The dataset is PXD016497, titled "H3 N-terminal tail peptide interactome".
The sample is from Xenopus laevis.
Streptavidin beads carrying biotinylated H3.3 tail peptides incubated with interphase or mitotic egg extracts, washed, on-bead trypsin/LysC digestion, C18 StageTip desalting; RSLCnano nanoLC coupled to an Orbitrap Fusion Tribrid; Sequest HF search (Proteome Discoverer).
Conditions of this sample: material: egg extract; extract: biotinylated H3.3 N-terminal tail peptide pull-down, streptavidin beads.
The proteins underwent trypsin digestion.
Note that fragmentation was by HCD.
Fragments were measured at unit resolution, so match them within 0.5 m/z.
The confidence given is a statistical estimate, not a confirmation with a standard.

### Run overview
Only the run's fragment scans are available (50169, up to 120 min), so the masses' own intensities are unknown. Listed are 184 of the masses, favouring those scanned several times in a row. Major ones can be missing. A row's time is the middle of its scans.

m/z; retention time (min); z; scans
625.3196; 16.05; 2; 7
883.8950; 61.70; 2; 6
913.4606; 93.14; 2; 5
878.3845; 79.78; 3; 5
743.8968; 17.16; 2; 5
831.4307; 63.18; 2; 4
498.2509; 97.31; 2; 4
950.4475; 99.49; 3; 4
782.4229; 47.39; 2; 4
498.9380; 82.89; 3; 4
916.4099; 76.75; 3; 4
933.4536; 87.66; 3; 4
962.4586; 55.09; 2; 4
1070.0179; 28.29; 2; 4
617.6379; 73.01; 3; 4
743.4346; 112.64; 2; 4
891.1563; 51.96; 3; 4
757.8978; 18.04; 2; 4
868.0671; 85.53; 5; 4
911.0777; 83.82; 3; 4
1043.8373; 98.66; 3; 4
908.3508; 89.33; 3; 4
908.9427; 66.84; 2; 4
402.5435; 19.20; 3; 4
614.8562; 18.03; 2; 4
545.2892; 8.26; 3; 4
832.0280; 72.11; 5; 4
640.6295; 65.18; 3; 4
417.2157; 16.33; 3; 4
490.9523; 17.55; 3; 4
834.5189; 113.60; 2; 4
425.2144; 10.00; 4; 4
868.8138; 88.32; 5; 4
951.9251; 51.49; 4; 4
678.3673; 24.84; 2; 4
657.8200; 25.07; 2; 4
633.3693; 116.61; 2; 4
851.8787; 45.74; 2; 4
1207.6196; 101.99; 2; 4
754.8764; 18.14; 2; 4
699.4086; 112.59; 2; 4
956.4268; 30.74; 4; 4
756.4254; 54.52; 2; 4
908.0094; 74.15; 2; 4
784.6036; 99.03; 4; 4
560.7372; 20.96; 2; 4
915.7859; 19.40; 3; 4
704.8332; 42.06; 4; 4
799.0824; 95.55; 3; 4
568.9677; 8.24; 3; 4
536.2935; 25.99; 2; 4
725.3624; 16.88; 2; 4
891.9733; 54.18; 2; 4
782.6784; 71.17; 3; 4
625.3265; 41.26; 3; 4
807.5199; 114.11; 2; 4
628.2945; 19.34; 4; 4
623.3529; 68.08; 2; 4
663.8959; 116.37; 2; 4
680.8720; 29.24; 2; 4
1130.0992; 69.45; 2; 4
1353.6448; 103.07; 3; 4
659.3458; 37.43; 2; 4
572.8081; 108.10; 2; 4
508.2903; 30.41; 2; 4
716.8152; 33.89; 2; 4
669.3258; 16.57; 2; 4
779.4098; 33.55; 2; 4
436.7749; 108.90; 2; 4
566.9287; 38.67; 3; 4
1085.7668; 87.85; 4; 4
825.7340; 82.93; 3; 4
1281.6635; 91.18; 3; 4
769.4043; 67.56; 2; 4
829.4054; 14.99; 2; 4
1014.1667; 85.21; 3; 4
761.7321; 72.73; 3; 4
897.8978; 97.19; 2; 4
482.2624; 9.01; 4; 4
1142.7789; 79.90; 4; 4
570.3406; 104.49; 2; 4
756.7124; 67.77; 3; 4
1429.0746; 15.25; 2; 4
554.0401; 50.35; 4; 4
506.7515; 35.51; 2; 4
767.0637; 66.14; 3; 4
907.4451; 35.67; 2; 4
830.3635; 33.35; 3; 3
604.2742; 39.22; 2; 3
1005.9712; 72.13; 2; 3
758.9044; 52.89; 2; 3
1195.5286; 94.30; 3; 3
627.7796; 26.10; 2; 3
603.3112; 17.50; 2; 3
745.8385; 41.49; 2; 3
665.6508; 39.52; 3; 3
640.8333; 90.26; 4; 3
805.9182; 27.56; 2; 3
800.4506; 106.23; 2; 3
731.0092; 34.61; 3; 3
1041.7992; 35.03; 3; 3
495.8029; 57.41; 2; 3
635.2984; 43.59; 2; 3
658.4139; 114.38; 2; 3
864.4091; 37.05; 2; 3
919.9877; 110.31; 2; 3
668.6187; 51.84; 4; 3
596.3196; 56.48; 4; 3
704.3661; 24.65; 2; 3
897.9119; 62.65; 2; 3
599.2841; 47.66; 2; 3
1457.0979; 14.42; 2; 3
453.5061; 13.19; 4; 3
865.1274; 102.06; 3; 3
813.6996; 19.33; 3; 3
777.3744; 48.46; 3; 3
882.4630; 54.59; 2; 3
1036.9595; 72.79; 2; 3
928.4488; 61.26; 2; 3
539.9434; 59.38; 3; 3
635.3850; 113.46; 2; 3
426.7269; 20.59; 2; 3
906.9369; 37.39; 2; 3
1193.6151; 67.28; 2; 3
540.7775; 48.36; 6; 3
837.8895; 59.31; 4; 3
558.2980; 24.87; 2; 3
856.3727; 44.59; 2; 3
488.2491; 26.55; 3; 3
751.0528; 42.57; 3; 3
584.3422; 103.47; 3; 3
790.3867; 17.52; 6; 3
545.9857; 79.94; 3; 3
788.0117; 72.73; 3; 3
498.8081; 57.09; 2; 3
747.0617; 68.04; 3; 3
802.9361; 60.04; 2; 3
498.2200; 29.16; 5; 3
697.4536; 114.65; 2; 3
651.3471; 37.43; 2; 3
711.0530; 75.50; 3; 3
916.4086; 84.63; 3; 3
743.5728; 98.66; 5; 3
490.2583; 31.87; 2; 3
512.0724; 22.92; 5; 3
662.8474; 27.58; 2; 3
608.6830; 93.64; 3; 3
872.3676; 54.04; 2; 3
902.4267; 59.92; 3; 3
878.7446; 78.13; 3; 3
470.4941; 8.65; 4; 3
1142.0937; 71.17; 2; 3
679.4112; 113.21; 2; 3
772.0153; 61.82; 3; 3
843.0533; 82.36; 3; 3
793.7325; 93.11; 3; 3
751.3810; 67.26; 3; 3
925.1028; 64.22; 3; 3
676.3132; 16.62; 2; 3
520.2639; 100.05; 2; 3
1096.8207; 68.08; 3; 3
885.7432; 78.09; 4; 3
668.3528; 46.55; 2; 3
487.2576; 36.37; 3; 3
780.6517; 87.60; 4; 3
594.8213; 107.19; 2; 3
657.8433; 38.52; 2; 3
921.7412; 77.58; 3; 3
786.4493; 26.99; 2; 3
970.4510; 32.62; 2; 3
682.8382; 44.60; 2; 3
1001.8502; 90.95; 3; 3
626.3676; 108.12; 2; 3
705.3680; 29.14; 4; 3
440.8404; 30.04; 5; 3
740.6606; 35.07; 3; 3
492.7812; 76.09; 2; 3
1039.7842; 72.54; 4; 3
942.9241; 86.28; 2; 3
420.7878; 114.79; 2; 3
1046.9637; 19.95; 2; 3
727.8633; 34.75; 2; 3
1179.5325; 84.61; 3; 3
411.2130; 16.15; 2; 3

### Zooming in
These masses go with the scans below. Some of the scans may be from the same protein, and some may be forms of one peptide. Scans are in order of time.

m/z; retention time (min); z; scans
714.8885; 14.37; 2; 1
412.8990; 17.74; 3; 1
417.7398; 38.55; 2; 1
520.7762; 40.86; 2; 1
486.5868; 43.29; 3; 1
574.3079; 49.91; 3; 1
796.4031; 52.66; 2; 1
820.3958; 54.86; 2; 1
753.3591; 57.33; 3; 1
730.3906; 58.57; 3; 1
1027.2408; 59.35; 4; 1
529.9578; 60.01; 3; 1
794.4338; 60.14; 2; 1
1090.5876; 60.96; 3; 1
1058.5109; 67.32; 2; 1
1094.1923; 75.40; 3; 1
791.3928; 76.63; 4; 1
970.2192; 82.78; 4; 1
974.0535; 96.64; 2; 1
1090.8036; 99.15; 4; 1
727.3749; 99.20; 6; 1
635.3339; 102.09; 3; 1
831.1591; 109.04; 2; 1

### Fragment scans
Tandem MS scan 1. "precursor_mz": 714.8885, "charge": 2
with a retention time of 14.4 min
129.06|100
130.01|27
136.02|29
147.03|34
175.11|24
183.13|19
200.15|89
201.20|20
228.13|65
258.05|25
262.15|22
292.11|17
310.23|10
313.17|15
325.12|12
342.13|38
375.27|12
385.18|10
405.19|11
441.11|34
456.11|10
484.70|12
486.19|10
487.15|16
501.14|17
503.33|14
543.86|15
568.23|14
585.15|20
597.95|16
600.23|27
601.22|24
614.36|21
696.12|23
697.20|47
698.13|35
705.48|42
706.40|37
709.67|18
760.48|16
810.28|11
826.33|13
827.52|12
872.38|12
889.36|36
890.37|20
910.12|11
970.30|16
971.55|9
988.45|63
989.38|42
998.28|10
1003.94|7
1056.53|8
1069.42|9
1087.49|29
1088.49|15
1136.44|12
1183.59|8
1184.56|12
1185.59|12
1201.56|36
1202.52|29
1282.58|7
Interpretation: NLNVVEQEKIDK, probability 99%
From: Alpha-enolase (eno1, P08734)
Marked peaks: y1-H2O+ 129.06; y1+ 147.03; a2+ 200.15; b2+ 228.13; y2+ 262.15; b3-NH3+ 325.12; b3+ 342.13; y3+ 375.27; b4+ 441.11; y4-NH3+ 486.19; y4+ 503.33; y5-H2O+ 614.36; precursor-H2O++ 705.48; y6+ 760.48; y7-NH3+ 872.38; y7+ 889.36; y7+ isotope 890.37; y8+ 988.45; y8+ isotope 989.38; y9+ 1087.49; y9+ isotope 1088.49; y10-H2O+ 1183.59; y10-NH3+ 1184.56; y10+ 1201.56; y10+ isotope 1202.52; b11+ 1282.58

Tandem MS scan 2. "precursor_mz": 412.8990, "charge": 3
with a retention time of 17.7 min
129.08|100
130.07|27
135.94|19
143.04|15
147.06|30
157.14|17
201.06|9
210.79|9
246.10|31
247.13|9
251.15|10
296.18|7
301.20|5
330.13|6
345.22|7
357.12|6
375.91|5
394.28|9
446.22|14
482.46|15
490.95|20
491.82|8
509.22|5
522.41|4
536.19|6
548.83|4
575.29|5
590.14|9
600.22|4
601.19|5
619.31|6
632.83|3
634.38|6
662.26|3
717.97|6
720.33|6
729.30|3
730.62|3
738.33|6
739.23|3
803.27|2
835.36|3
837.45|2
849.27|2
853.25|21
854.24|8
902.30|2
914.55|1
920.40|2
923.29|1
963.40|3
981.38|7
Interpretation: AALKDYETVVK, probability 99%
From: Serine/threonine-protein phosphatase (XELAEV_18042357mg, A0A974C404)
Marked peaks: y1-H2O+ 129.08; immonium Y 135.94; b2+ 143.04; y1+ 147.06; y2+ 246.10; y3+ 345.22; y4+ 446.22; y8++ 490.95; y5+ 575.29; b6+ 662.26; y6-H2O+ 720.33; y6+ 738.33; y6+ isotope 739.23; y7-H2O+ 835.36; y7+ 853.25; y7+ isotope 854.24; y8+ 981.38

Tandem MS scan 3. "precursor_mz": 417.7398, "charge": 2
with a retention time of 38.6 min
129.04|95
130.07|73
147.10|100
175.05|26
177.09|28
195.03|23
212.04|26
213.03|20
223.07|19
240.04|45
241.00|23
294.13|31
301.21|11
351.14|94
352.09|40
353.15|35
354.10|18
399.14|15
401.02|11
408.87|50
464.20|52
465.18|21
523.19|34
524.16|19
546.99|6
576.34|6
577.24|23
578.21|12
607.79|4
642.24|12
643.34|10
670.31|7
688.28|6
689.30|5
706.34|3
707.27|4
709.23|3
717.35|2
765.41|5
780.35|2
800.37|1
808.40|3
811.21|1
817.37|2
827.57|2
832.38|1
Interpretation: QELLGFK, probability 98%
From: Sorting nexin (snx5.S, A0A1L8G1U3)
Marked peaks: y1-H2O+ 129.04; y1+ 147.10; b2-H2O+ 240.04; y2+ 294.13; y3+ 351.14; precursor-H2O++ 408.87; y4+ 464.20; y4+ isotope 465.18; b5-H2O+ 523.19; y5+ 577.24; b6-H2O+ 670.31; b6+ 688.28; y6+ 706.34

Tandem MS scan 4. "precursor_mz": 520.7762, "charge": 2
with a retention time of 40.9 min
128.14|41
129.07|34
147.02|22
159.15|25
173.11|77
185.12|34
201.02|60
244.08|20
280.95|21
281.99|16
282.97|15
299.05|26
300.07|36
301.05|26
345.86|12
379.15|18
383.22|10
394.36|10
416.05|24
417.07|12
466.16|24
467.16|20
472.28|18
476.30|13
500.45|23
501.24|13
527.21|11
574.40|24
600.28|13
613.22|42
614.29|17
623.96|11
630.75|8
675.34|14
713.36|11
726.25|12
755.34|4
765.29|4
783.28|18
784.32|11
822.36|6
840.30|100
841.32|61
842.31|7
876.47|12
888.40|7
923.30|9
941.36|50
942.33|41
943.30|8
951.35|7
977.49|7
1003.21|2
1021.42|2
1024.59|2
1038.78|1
Interpretation: VTGGIFSMTK, probability 99%
From: Transmembrane protein 263-A (tmem263-a, Q640X6)
Marked peaks: y1+ 147.02; a2+ 173.11; b2+ 201.02; y3+ 379.15; y7-H2O++ 383.22; y4+ 466.16; y5+ 613.22; y5+ isotope 614.29; y6+ 726.25; y7+ 783.28; y7+ isotope 784.32; y8-H2O+ 822.36; y8+ 840.30; y8+ isotope 841.32; y9+ 941.36

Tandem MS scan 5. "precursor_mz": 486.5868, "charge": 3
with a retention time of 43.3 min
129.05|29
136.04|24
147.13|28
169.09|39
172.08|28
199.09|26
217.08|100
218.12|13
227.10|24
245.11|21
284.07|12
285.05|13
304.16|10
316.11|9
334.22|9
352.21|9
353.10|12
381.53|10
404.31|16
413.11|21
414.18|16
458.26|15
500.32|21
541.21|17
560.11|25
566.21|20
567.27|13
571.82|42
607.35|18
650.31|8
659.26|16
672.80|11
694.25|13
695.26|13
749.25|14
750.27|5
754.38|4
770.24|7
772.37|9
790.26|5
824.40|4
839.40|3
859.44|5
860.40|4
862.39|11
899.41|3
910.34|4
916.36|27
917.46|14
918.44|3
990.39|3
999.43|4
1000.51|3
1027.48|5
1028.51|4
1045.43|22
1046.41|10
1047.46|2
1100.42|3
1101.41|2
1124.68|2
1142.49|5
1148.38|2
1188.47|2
Interpretation: MLAPEGSLVFHEK, probability 99%
From: Phosphatidylinositol transfer protein, beta L homeolog (pitpnbl.L, Q7T0Q4)
Marked peaks: y1-H2O+ 129.05; y1+ 147.13; a2+ 217.08; b2-H2O+ 227.10; b2+ 245.11; b3+ 316.11; y10+++ 381.53; y3+ or b4+ 413.11; y4+ 560.11; y10++ 571.82; y11++ 607.35; y5+ 659.26; y6-H2O+ 754.38; y6+ 772.37; y7+ 859.44; y8-NH3+ 899.41; y8+ 916.36; y8+ isotope 917.46; y9+ or b10+ 1045.43; y10+ 1142.49

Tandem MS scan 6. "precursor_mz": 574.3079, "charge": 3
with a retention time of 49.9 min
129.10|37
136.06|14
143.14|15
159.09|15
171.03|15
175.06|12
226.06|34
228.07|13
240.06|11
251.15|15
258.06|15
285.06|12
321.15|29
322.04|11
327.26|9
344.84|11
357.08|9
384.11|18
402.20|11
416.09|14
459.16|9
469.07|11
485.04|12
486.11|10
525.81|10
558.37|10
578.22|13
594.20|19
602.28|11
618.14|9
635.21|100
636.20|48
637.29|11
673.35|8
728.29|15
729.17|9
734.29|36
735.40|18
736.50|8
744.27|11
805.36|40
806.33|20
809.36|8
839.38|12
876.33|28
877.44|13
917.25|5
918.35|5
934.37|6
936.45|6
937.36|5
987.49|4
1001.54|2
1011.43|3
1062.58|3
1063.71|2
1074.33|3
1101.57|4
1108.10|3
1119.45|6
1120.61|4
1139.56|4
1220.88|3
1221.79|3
Interpretation: GSVSAVTGSVAAVGSAVSSK, probability 99%
From: Transmembrane protein 263-A (tmem263-a, Q640X6)
Marked peaks: y1-H2O+ 129.10; b3-H2O+ 226.06; b6++ 251.15; y3+ 321.15; b5-H2O+ 384.11; b5+ 402.20; b11++ 459.16; y6+ 578.22; b7+ 602.28; y7-NH3+ 618.14; y7+ 635.21; y7+ isotope 636.20; b9-H2O+ 728.29; b9-H2O+ isotope 729.17; y8+ 734.29; y8+ isotope 735.40; b18++ 744.27; y9+ 805.36; y9+ isotope 806.33; y10+ 876.33; y10+ isotope 877.44; b12+ 987.49; y12+ 1062.58; y12+ isotope 1063.71; y13-H2O+ 1101.57; y13+ 1119.45; y13+ isotope 1120.61

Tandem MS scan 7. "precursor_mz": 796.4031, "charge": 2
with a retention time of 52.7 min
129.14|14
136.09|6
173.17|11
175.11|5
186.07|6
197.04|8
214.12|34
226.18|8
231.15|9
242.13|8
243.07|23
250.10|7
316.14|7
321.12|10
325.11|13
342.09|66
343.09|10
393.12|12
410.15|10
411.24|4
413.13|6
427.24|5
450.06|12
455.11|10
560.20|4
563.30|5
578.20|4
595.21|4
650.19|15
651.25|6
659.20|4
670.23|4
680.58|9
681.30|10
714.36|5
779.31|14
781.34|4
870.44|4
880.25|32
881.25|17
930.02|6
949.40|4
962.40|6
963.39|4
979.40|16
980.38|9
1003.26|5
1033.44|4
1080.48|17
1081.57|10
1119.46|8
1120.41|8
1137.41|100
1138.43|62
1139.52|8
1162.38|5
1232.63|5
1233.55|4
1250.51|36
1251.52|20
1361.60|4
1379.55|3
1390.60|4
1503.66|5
Interpretation: VNQIGTVTESLEACK, probability 99%
From: Alpha-enolase (eno1, P08734)
Marked peaks: y1-H2O+ 129.14; a2+ 186.07; b2-NH3+ 197.04; b2+ 214.12; y2+ 250.10; y3+ 321.12; b3-NH3+ 325.11; b3+ 342.09; a4+ 427.24; y4+ 450.06; b4+ 455.11; y11-H2O++ 560.20; y5+ 563.30; b6-H2O+ 595.21; y6+ 650.19; y6+ isotope 651.25; y7+ 779.31; y8+ 880.25; y8+ isotope 881.25; y9-NH3+ 962.40; y9-NH3+ isotope 963.39; y9+ 979.40; y9+ isotope 980.38; y10+ 1080.48; y10+ isotope 1081.57; y11-H2O+ 1119.46; y11+ 1137.41; y11+ isotope 1138.43; y12-H2O+ 1232.63; y12+ 1250.51; y12+ isotope 1251.52; y13-NH3+ 1361.60

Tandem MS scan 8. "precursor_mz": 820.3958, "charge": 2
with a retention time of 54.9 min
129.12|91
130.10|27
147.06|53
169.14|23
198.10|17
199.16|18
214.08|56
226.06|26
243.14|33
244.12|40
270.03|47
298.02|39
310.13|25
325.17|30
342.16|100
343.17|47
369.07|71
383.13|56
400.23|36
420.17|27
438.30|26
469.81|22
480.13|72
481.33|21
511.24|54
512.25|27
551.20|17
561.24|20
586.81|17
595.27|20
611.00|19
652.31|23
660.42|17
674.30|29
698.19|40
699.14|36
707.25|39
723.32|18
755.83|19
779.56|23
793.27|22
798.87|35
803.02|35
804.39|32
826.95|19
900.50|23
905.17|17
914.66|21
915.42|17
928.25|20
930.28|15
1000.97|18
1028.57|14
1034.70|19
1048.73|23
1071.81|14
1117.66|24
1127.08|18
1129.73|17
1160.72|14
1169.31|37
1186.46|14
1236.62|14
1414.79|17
Against scan 7, the neutral mass is about 47.99 Da heavier. Shared peaks include that scan's b2+ and b3+. Shifted by that mass: scan 7's y2+ to 298.02, y3+ to 369.07, y6+ to 698.19, y8+ to 928.25.
Interpretation: VNQIGTVTESLEAC[Trioxidation]K, probability 90%
From: Alpha-enolase (eno1, P08734)
Marked peaks: y1-H2O+ 129.12; y1+ 147.06; b2+ 214.08; y2+ 298.02; b3-NH3+ 325.17; b3+ 342.16; y3+ 369.07; b4-NH3+ 438.30; y4-H2O+ 480.13; y4-H2O+ isotope 481.33; b5+ 512.25; b6-H2O+ 595.27; y6+ 698.19; y8+ 928.25

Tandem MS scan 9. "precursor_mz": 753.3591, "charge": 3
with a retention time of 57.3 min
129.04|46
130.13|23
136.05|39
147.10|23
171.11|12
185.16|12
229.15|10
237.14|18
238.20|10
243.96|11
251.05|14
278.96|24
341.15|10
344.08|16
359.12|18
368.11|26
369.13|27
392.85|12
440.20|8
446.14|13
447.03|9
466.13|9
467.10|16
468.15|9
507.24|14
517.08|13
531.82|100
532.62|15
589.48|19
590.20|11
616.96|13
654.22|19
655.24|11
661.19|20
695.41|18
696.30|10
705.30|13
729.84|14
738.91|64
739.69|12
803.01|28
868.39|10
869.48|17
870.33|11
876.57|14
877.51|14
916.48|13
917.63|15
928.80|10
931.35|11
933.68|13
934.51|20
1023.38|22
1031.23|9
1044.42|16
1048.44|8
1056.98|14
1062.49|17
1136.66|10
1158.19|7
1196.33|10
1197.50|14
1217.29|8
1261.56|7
Interpretation: YDLDFKSPDDPSRYISPDK, probability 99%
From: Alpha-enolase (eno1, P08734)
Marked peaks: y1-H2O+ 129.04; immonium Y 136.05; y1+ 147.10; a2+ 251.05; b2+ 278.96; y3-H2O+ 341.15; y3+ 359.12; y4+ 446.14; b4+ 507.24; y9++ 531.82; y10++ 589.48; b5+ 654.22; b5+ isotope 655.24; y12++ 695.41; y6-NH3+ 705.30; y13++ 738.91; y14++ 803.01; b7+ 869.48; b7+ isotope 870.33; y15++ 876.57; y9+ 1062.49

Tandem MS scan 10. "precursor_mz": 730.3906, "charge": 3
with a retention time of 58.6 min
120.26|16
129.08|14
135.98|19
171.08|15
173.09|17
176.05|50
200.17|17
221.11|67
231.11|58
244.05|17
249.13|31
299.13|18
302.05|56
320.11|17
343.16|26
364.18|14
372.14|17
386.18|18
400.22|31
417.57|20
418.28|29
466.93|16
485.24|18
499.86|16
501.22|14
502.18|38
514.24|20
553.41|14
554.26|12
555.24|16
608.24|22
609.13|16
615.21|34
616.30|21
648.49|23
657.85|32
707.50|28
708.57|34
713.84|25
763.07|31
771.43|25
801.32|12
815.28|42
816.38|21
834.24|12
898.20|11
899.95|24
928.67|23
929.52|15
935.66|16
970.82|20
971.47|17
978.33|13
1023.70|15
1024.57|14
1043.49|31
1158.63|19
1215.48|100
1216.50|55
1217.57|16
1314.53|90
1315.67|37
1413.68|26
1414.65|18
Interpretation: FTAASGIQVVGDDLTVTNPKR, probability 90%
From: Alpha-enolase (eno1, P08734)
Marked peaks: a2+ 221.11; b2-H2O+ 231.11; b2+ 249.13; b3-H2O+ 302.05; b3+ 320.11; y3+ 400.22; y4+ 514.24; y11++ 608.24; y5+ 615.21; y12++ 657.85; y13++ 707.50; y14++ 771.43; y7+ 815.28; y7+ isotope 816.38; y17++ 899.95; y8+ 928.67; y8+ isotope 929.52; y18++ 935.66; y19++ 970.82; y9+ 1043.49; y10+ 1158.63; y11+ 1215.48; y11+ isotope 1216.50; y12+ 1314.53; y12+ isotope 1315.67; y13+ 1413.68; y13+ isotope 1414.65

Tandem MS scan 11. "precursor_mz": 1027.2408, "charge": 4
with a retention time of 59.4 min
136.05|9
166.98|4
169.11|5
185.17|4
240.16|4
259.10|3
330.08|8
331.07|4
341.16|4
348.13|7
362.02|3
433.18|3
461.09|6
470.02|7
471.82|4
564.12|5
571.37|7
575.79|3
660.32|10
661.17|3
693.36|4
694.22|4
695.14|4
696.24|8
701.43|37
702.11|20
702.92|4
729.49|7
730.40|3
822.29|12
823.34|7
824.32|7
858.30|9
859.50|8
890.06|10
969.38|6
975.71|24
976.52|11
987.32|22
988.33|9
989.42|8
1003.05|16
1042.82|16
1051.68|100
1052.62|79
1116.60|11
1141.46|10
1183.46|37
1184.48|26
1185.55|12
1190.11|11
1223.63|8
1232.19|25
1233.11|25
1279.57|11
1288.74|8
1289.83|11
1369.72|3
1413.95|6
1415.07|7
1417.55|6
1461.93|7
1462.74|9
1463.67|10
Interpretation: [Acetyl]-SQTEKIEEPVPSYLCEEPPEGTVKDHPQQQPGMISR, probability 90%
From: Transmembrane protein 263-A (tmem263-a, Q640X6)
Marked peaks: immonium Y 136.05; b3-H2O+ 341.16; b4-H2O+ 470.02; y10++ 571.37; y6+ 660.32; y6+ isotope 661.17; y19+++ 701.43; b14++ 822.29; b7+ 858.30; y16++ 890.06; b8+ 987.32; b8+ isotope 988.33; y18++ or b17++ 1003.05; y19++ or b18++ 1051.68; y10+ 1141.46; b10+ 1183.46; b10+ isotope 1184.48; y22++ 1232.19; y23-H2O++ 1279.57; y23++ 1288.74

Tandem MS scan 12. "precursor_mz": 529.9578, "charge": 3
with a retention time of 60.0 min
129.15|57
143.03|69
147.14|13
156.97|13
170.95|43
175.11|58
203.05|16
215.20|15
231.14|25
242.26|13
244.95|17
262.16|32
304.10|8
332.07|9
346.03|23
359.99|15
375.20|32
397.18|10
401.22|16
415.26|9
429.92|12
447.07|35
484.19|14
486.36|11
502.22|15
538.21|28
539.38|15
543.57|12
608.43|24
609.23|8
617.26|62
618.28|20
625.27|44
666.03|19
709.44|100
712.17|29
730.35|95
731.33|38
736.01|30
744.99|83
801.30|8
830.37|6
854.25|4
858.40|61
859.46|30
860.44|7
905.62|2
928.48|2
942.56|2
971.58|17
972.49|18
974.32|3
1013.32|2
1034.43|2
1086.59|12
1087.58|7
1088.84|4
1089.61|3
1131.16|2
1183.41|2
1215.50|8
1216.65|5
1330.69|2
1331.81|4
Interpretation: VASDEDLKLSELLR, probability 99%
From: Sorting nexin (snx5.S, A0A1L8G1U3)
Marked peaks: a2+ 143.03; y1-H2O+ 156.97; b2+ 170.95; y1+ 175.11; y3+ 401.22; y7++ or b8++ 429.92; b5-H2O+ 484.19; b9++ or y8++ 486.36; b5+ 502.22; y9++ 543.57; y10++ 608.43; y5+ or b6+ 617.26; y11++ 666.03; y12++ 709.44; y6+ 730.35; y6+ isotope 731.33; y13-H2O++ 736.01; y13++ 744.99; y7+ or b8+ 858.40; y8+ or b9+ 971.58; y9+ 1086.59; y9+ isotope 1087.58; y10+ 1215.50; y10+ isotope 1216.65; y11+ 1330.69

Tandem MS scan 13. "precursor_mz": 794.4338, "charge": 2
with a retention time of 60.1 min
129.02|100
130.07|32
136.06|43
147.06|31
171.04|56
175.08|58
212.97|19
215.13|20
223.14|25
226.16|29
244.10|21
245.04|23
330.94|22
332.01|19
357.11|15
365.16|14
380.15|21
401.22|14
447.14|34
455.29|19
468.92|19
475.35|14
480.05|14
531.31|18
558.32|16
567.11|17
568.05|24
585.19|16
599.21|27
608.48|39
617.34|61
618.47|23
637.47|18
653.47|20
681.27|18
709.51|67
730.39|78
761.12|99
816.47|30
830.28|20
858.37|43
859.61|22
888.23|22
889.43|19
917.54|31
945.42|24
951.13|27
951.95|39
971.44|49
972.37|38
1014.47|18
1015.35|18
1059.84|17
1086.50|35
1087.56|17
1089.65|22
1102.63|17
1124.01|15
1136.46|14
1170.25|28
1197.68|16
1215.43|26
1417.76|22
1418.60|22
Same neutral mass as scan 12, at another charge and at about the same time. Shared peaks include that scan's b2+, y1+, y3+, y6+, y9+, y10+, y10++ and y12++.
Interpretation: VASDEDLKLSELLR, probability 99%
From: Sorting nexin (snx5.S, A0A1L8G1U3)
Marked peaks: b2+ 171.04; y1+ 175.08; y3+ 401.22; b6-H2O+ or y5-H2O+ 599.21; y10++ 608.48; y5+ 617.34; y5+ isotope 618.47; y12++ 709.51; y6+ 730.39; y7+ or b8+ 858.37; y8+ or b9+ 971.44; y9+ 1086.50; y9+ isotope 1087.56; y10-H2O+ 1197.68; y10+ 1215.43; y12+ 1417.76; y12+ isotope 1418.60

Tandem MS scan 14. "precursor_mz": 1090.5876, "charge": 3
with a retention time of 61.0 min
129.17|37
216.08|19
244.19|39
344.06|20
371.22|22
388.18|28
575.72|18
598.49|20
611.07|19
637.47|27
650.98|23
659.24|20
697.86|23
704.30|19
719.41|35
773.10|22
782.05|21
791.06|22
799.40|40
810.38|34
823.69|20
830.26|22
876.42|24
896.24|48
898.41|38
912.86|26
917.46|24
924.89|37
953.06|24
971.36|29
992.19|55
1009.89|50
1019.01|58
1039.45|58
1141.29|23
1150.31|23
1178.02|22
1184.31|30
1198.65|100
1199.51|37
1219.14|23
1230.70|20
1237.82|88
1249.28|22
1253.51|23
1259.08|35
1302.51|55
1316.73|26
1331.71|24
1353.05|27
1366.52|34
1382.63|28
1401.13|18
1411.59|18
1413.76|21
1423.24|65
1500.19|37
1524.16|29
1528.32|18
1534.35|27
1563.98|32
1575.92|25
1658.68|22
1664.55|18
Interpretation: SKPIIQELDTSSSQTLQSKPLISEIQSSPK, probability 90%
From: PIH1 domain-containing protein 1 (pih1d1, Q7ZWY2)
Marked peaks: y1-H2O+ 129.17; b2+ 216.08; y2+ 244.19; y6+ 659.24; b22+++ or b15-H2O++ 799.40; b28+++ 1009.89; y28+++ 1019.01; y11+ 1198.65; y11+ isotope 1199.51; y23++ 1237.82; y24++ 1302.51; y25++ 1366.52; y13+ 1413.76; y26++ 1423.24

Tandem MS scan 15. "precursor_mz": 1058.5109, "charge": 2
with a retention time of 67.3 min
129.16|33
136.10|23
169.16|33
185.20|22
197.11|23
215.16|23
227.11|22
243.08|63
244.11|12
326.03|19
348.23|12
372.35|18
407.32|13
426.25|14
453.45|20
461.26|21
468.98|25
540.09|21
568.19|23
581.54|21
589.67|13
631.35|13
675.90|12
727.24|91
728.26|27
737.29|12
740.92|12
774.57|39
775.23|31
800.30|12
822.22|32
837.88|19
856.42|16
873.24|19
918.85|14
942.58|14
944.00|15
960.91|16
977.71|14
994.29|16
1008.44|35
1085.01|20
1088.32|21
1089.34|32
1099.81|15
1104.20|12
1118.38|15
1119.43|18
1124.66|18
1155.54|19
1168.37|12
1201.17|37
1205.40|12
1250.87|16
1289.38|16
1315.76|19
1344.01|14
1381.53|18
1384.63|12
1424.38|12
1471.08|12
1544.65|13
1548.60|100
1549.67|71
Interpretation: IEEPVPSYLCEEPPEGTVK, probability 90%
From: Transmembrane protein 263-A (tmem263-a, Q640X6)
Marked peaks: b2+ 243.08; b4+ 468.98; a5+ 540.09; b5+ 568.19; y7+ 727.24; y7+ isotope 728.26; y14++ 774.57; y8+ 856.42; y10+ 1088.32; y14+ 1548.60; y14+ isotope 1549.67

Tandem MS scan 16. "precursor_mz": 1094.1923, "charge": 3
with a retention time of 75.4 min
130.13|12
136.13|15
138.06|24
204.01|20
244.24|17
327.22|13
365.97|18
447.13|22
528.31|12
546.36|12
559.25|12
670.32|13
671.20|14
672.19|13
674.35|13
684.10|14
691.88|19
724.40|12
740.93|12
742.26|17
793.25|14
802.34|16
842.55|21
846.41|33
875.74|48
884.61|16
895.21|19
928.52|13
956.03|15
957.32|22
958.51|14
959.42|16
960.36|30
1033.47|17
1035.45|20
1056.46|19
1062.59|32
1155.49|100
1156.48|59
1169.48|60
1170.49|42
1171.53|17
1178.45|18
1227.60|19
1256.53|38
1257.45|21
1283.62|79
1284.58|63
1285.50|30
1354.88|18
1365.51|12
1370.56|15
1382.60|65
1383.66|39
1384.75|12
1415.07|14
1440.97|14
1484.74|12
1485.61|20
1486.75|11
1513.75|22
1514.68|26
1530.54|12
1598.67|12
Interpretation: VKDYDHAVQYYTQAIDLSPDTAIYYGNR picked at isotope +1, probability 90%
From: Serine/threonine-protein phosphatase (XELAEV_18042357mg, A0A974C404)
Marked peaks: immonium Y 136.13; b11++ 691.88; b12++ 742.26; b8+ 928.52; b16++ 956.03; y8+ 957.32; y8+ isotope 958.51; b9+ 1056.46; y10+ 1169.48; y10+ isotope 1170.49; y11+ 1256.53; y11+ isotope 1257.45; b11-NH3+ 1365.51; b11+ 1382.60; b11+ isotope 1383.66; y13+ 1484.74

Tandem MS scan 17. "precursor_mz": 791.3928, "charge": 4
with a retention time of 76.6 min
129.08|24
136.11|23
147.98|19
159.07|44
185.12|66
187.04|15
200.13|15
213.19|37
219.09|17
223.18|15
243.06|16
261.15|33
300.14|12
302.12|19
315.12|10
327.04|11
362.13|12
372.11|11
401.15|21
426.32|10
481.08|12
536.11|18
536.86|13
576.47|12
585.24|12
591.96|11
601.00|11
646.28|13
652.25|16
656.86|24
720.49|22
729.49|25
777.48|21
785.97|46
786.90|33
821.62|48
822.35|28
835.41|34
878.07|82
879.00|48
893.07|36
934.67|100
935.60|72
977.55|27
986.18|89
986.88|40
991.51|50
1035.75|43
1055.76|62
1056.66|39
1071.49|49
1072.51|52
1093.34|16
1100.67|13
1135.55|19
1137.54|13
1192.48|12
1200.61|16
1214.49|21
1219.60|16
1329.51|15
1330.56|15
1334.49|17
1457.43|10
Interpretation: LVSASYDGTAQVWDVLQEEPLSNYRGHK, probability 90%
From: Gem-associated protein 5-like isoform X1 (LOC108710817, A0A8J1MKQ4)
Marked peaks: y1-H2O+ 129.08; immonium Y 136.11; immonium W 159.07; a2+ 185.12; b2+ 213.19; b3+ 300.14; y10++ 601.00; y12++ 729.49; y13++ 785.97; y14++ 835.41; y15++ 893.07; y16++ 986.18; y17++ 1035.75; y9+ 1071.49; b11+ 1093.34; y19++ 1135.55; b12+ 1192.48; y10+ 1200.61; y21++ 1214.49; y11+ 1329.51; y11+ isotope 1330.56

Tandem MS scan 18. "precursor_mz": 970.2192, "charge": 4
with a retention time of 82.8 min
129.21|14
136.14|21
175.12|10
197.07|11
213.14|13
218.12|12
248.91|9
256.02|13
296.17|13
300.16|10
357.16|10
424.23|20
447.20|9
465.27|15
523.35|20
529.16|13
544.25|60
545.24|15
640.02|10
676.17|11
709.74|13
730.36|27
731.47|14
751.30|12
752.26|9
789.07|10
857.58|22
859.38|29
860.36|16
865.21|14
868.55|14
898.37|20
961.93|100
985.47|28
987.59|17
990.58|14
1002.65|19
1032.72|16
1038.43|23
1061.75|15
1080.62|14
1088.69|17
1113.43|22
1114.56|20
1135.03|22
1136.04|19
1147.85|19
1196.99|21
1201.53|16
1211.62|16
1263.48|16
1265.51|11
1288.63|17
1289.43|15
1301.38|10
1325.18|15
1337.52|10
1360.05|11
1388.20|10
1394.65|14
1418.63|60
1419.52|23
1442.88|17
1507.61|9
Interpretation: unidentified

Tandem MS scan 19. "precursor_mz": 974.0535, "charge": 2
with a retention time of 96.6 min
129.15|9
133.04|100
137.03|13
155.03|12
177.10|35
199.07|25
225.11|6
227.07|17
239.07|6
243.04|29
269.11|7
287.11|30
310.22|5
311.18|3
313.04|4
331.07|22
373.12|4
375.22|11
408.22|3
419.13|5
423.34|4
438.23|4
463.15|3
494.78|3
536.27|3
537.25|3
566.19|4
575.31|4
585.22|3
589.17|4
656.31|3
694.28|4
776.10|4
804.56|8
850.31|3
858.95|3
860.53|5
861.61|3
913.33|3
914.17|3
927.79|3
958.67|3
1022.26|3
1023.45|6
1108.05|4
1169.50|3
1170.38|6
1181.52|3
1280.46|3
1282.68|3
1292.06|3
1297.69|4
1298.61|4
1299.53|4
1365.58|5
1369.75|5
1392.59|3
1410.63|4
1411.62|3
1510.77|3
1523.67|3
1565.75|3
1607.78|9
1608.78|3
Interpretation: unidentified

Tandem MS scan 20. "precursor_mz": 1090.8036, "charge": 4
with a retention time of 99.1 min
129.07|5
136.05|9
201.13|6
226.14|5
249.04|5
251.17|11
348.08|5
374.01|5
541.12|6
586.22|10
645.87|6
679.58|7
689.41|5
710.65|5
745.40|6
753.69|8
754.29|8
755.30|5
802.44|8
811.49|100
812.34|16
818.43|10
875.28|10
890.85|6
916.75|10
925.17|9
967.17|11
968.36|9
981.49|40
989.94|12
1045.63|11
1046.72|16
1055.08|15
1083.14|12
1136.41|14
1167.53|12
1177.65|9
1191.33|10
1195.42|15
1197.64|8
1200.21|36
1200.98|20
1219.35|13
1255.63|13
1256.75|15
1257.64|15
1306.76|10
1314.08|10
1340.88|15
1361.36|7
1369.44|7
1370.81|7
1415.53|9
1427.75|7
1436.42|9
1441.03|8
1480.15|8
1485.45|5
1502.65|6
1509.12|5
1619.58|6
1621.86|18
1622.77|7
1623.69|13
Interpretation: LHEDFIWLHDSLIETEEYAGLIIPPAPAKPDFDGPREK picked at isotope +1, probability 35%; else something else, probability 65%
From: Sorting nexin (snx5.S, A0A1L8G1U3), if the peptide is right
Marked peaks: y1-H2O+ 129.07; immonium Y 136.05; b2+ 251.17; y5+ 586.22; y15++ 811.49; b14++ 875.28; y18++ 981.49; b16++ or y27+++ 989.94; b18++ 1136.41; y22++ or b20-H2O++ 1191.33; b20++ 1200.21; y23++ 1255.63; b21++ 1256.75; y25++ 1370.81; y13+ 1427.75; b26++ 1502.65; y15+ 1621.86; y15+ isotope 1622.77

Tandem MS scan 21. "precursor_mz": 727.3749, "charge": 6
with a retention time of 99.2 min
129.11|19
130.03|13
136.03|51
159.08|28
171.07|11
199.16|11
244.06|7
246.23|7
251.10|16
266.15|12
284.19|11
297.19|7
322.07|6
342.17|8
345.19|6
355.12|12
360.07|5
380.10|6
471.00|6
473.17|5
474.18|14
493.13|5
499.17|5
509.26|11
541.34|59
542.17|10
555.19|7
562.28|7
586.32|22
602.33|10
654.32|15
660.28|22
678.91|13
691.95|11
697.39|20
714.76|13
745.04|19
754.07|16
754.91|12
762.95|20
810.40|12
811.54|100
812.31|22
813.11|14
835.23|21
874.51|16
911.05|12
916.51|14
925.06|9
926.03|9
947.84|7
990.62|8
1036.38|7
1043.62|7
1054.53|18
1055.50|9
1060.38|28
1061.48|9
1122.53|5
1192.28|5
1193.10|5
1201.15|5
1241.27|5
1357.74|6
Interpretation: LHEDFIWLHDSLIETEEYAGLIIPPAPAKPDFDGPREK, probability 99%
From: Sorting nexin (snx5.S, A0A1L8G1U3)
Marked peaks: y1-H2O+ 129.11; immonium Y 136.03; immonium W 159.08; b2+ 251.10; b3+ 380.10; y5+ 586.32; y12++ 678.91; b11++ or y20+++ 697.39; b12++ 754.07; y14++ 762.95; b13++ 810.40; y15++ 811.54; b8+ 1054.53; b8+ isotope 1055.50; y9+ 1060.38; y9+ isotope 1061.48

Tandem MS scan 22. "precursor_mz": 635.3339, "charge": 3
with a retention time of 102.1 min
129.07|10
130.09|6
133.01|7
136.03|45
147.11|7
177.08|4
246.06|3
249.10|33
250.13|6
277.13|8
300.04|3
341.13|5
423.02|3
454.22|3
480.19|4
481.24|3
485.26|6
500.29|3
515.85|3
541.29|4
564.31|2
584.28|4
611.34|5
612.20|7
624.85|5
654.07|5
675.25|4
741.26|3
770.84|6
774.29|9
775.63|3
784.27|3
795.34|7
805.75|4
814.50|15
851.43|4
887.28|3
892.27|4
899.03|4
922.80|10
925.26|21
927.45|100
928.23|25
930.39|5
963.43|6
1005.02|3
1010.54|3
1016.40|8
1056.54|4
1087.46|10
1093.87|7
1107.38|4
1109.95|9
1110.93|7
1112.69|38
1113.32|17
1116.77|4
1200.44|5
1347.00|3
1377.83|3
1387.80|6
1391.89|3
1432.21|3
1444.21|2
Interpretation: YISPDKLAELYMSFVK, probability 99%
From: Alpha-enolase (eno1, P08734)
Marked peaks: y1-H2O+ 129.07; immonium Y 136.03; y1+ 147.11; y2+ 246.06; a2+ 249.10; b2+ 277.13; y4+ 480.19; y5+ 611.34; y13++ 770.84; y6+ 774.29; y14++ 814.50; y7+ 887.28; y8+ 1016.40; y9+ 1087.46; y10+ 1200.44

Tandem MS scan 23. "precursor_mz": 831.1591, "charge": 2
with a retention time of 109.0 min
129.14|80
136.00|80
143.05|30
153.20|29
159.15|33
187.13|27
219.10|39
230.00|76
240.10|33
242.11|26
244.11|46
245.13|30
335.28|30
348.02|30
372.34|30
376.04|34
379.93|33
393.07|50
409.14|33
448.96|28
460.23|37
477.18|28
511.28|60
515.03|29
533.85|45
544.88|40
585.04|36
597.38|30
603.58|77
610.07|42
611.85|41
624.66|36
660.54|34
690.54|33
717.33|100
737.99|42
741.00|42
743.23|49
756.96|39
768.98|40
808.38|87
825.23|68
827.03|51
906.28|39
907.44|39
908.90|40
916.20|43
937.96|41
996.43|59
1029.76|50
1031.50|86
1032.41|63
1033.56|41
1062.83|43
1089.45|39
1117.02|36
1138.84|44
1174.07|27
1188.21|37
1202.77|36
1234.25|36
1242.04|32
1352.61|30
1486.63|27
Interpretation: no reliable match

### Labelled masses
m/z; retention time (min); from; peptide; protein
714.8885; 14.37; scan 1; NLNVVEQEKIDK; eno1
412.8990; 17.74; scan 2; AALKDYETVVK; Serine/threonine-protein phosphatase (A0A974C404)
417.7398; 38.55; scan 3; QELLGFK; snx5.S
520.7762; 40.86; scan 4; VTGGIFSMTK; tmem263-a
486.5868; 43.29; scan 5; MLAPEGSLVFHEK; pitpnbl.L
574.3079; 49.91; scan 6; GSVSAVTGSVAAVGSAVSSK; tmem263-a
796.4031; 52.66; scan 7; VNQIGTVTESLEACK; eno1
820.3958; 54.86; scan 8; VNQIGTVTESLEAC[Trioxidation]K; eno1
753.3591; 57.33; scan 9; YDLDFKSPDDPSRYISPDK; eno1
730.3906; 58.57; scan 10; FTAASGIQVVGDDLTVTNPKR; eno1
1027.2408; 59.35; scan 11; [Acetyl]-SQTEKIEEPVPSYLCEEPPEGTVKDHPQQQPGMISR; tmem263-a
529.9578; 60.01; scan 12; VASDEDLKLSELLR; snx5.S
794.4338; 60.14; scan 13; VASDEDLKLSELLR; snx5.S
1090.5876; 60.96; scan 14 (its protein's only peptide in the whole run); SKPIIQELDTSSSQTLQSKPLISEIQSSPK; pih1d1 (rests on one peptide)
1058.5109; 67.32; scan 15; IEEPVPSYLCEEPPEGTVK; tmem263-a
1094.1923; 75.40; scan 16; VKDYDHAVQYYTQAIDLSPDTAIYYGNR picked at isotope +1; Serine/threonine-protein phosphatase (A0A974C404)
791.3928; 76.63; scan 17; LVSASYDGTAQVWDVLQEEPLSNYRGHK; Gem-associated protein 5-like isoform X1 (A0A8J1MKQ4)
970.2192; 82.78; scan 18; unlabelled; -
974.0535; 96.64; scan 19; unlabelled; -
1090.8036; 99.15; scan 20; LHEDFIWLHDSLIETEEYAGLIIPPAPAKPDFDGPREK picked at isotope +1 (only a guess); snx5.S, if the peptide is right
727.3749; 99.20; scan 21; LHEDFIWLHDSLIETEEYAGLIIPPAPAKPDFDGPREK; snx5.S
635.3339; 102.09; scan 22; YISPDKLAELYMSFVK; eno1
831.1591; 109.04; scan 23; unlabelled; -

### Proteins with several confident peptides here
- Scans 1, 7, 8, 9, 10 and 22: 5 peptides of Alpha-enolase (eno1, P08734). These scans cover residues 81-92, 257-285, 307-327 and 344-358 of its 434 residues.
- Scans 2 and 16: 2 peptides of Serine/threonine-protein phosphatase (XELAEV_18042357mg, A0A974C404). These scans cover residues 53-80 and 126-136 of its 511 residues.
- Scans 3, 12, 13 and 21: 3 peptides of Sorting nexin (snx5.S, A0A1L8G1U3). These scans cover residues 82-119, 297-310 and 373-379 of its 418 residues. Scan 20 may belong here too.
- Scans 4, 6, 11 and 15: 4 peptides of Transmembrane protein 263-A (tmem263-a, Q640X6). These scans cover residues 2-47 and 85-104 of its 114 residues.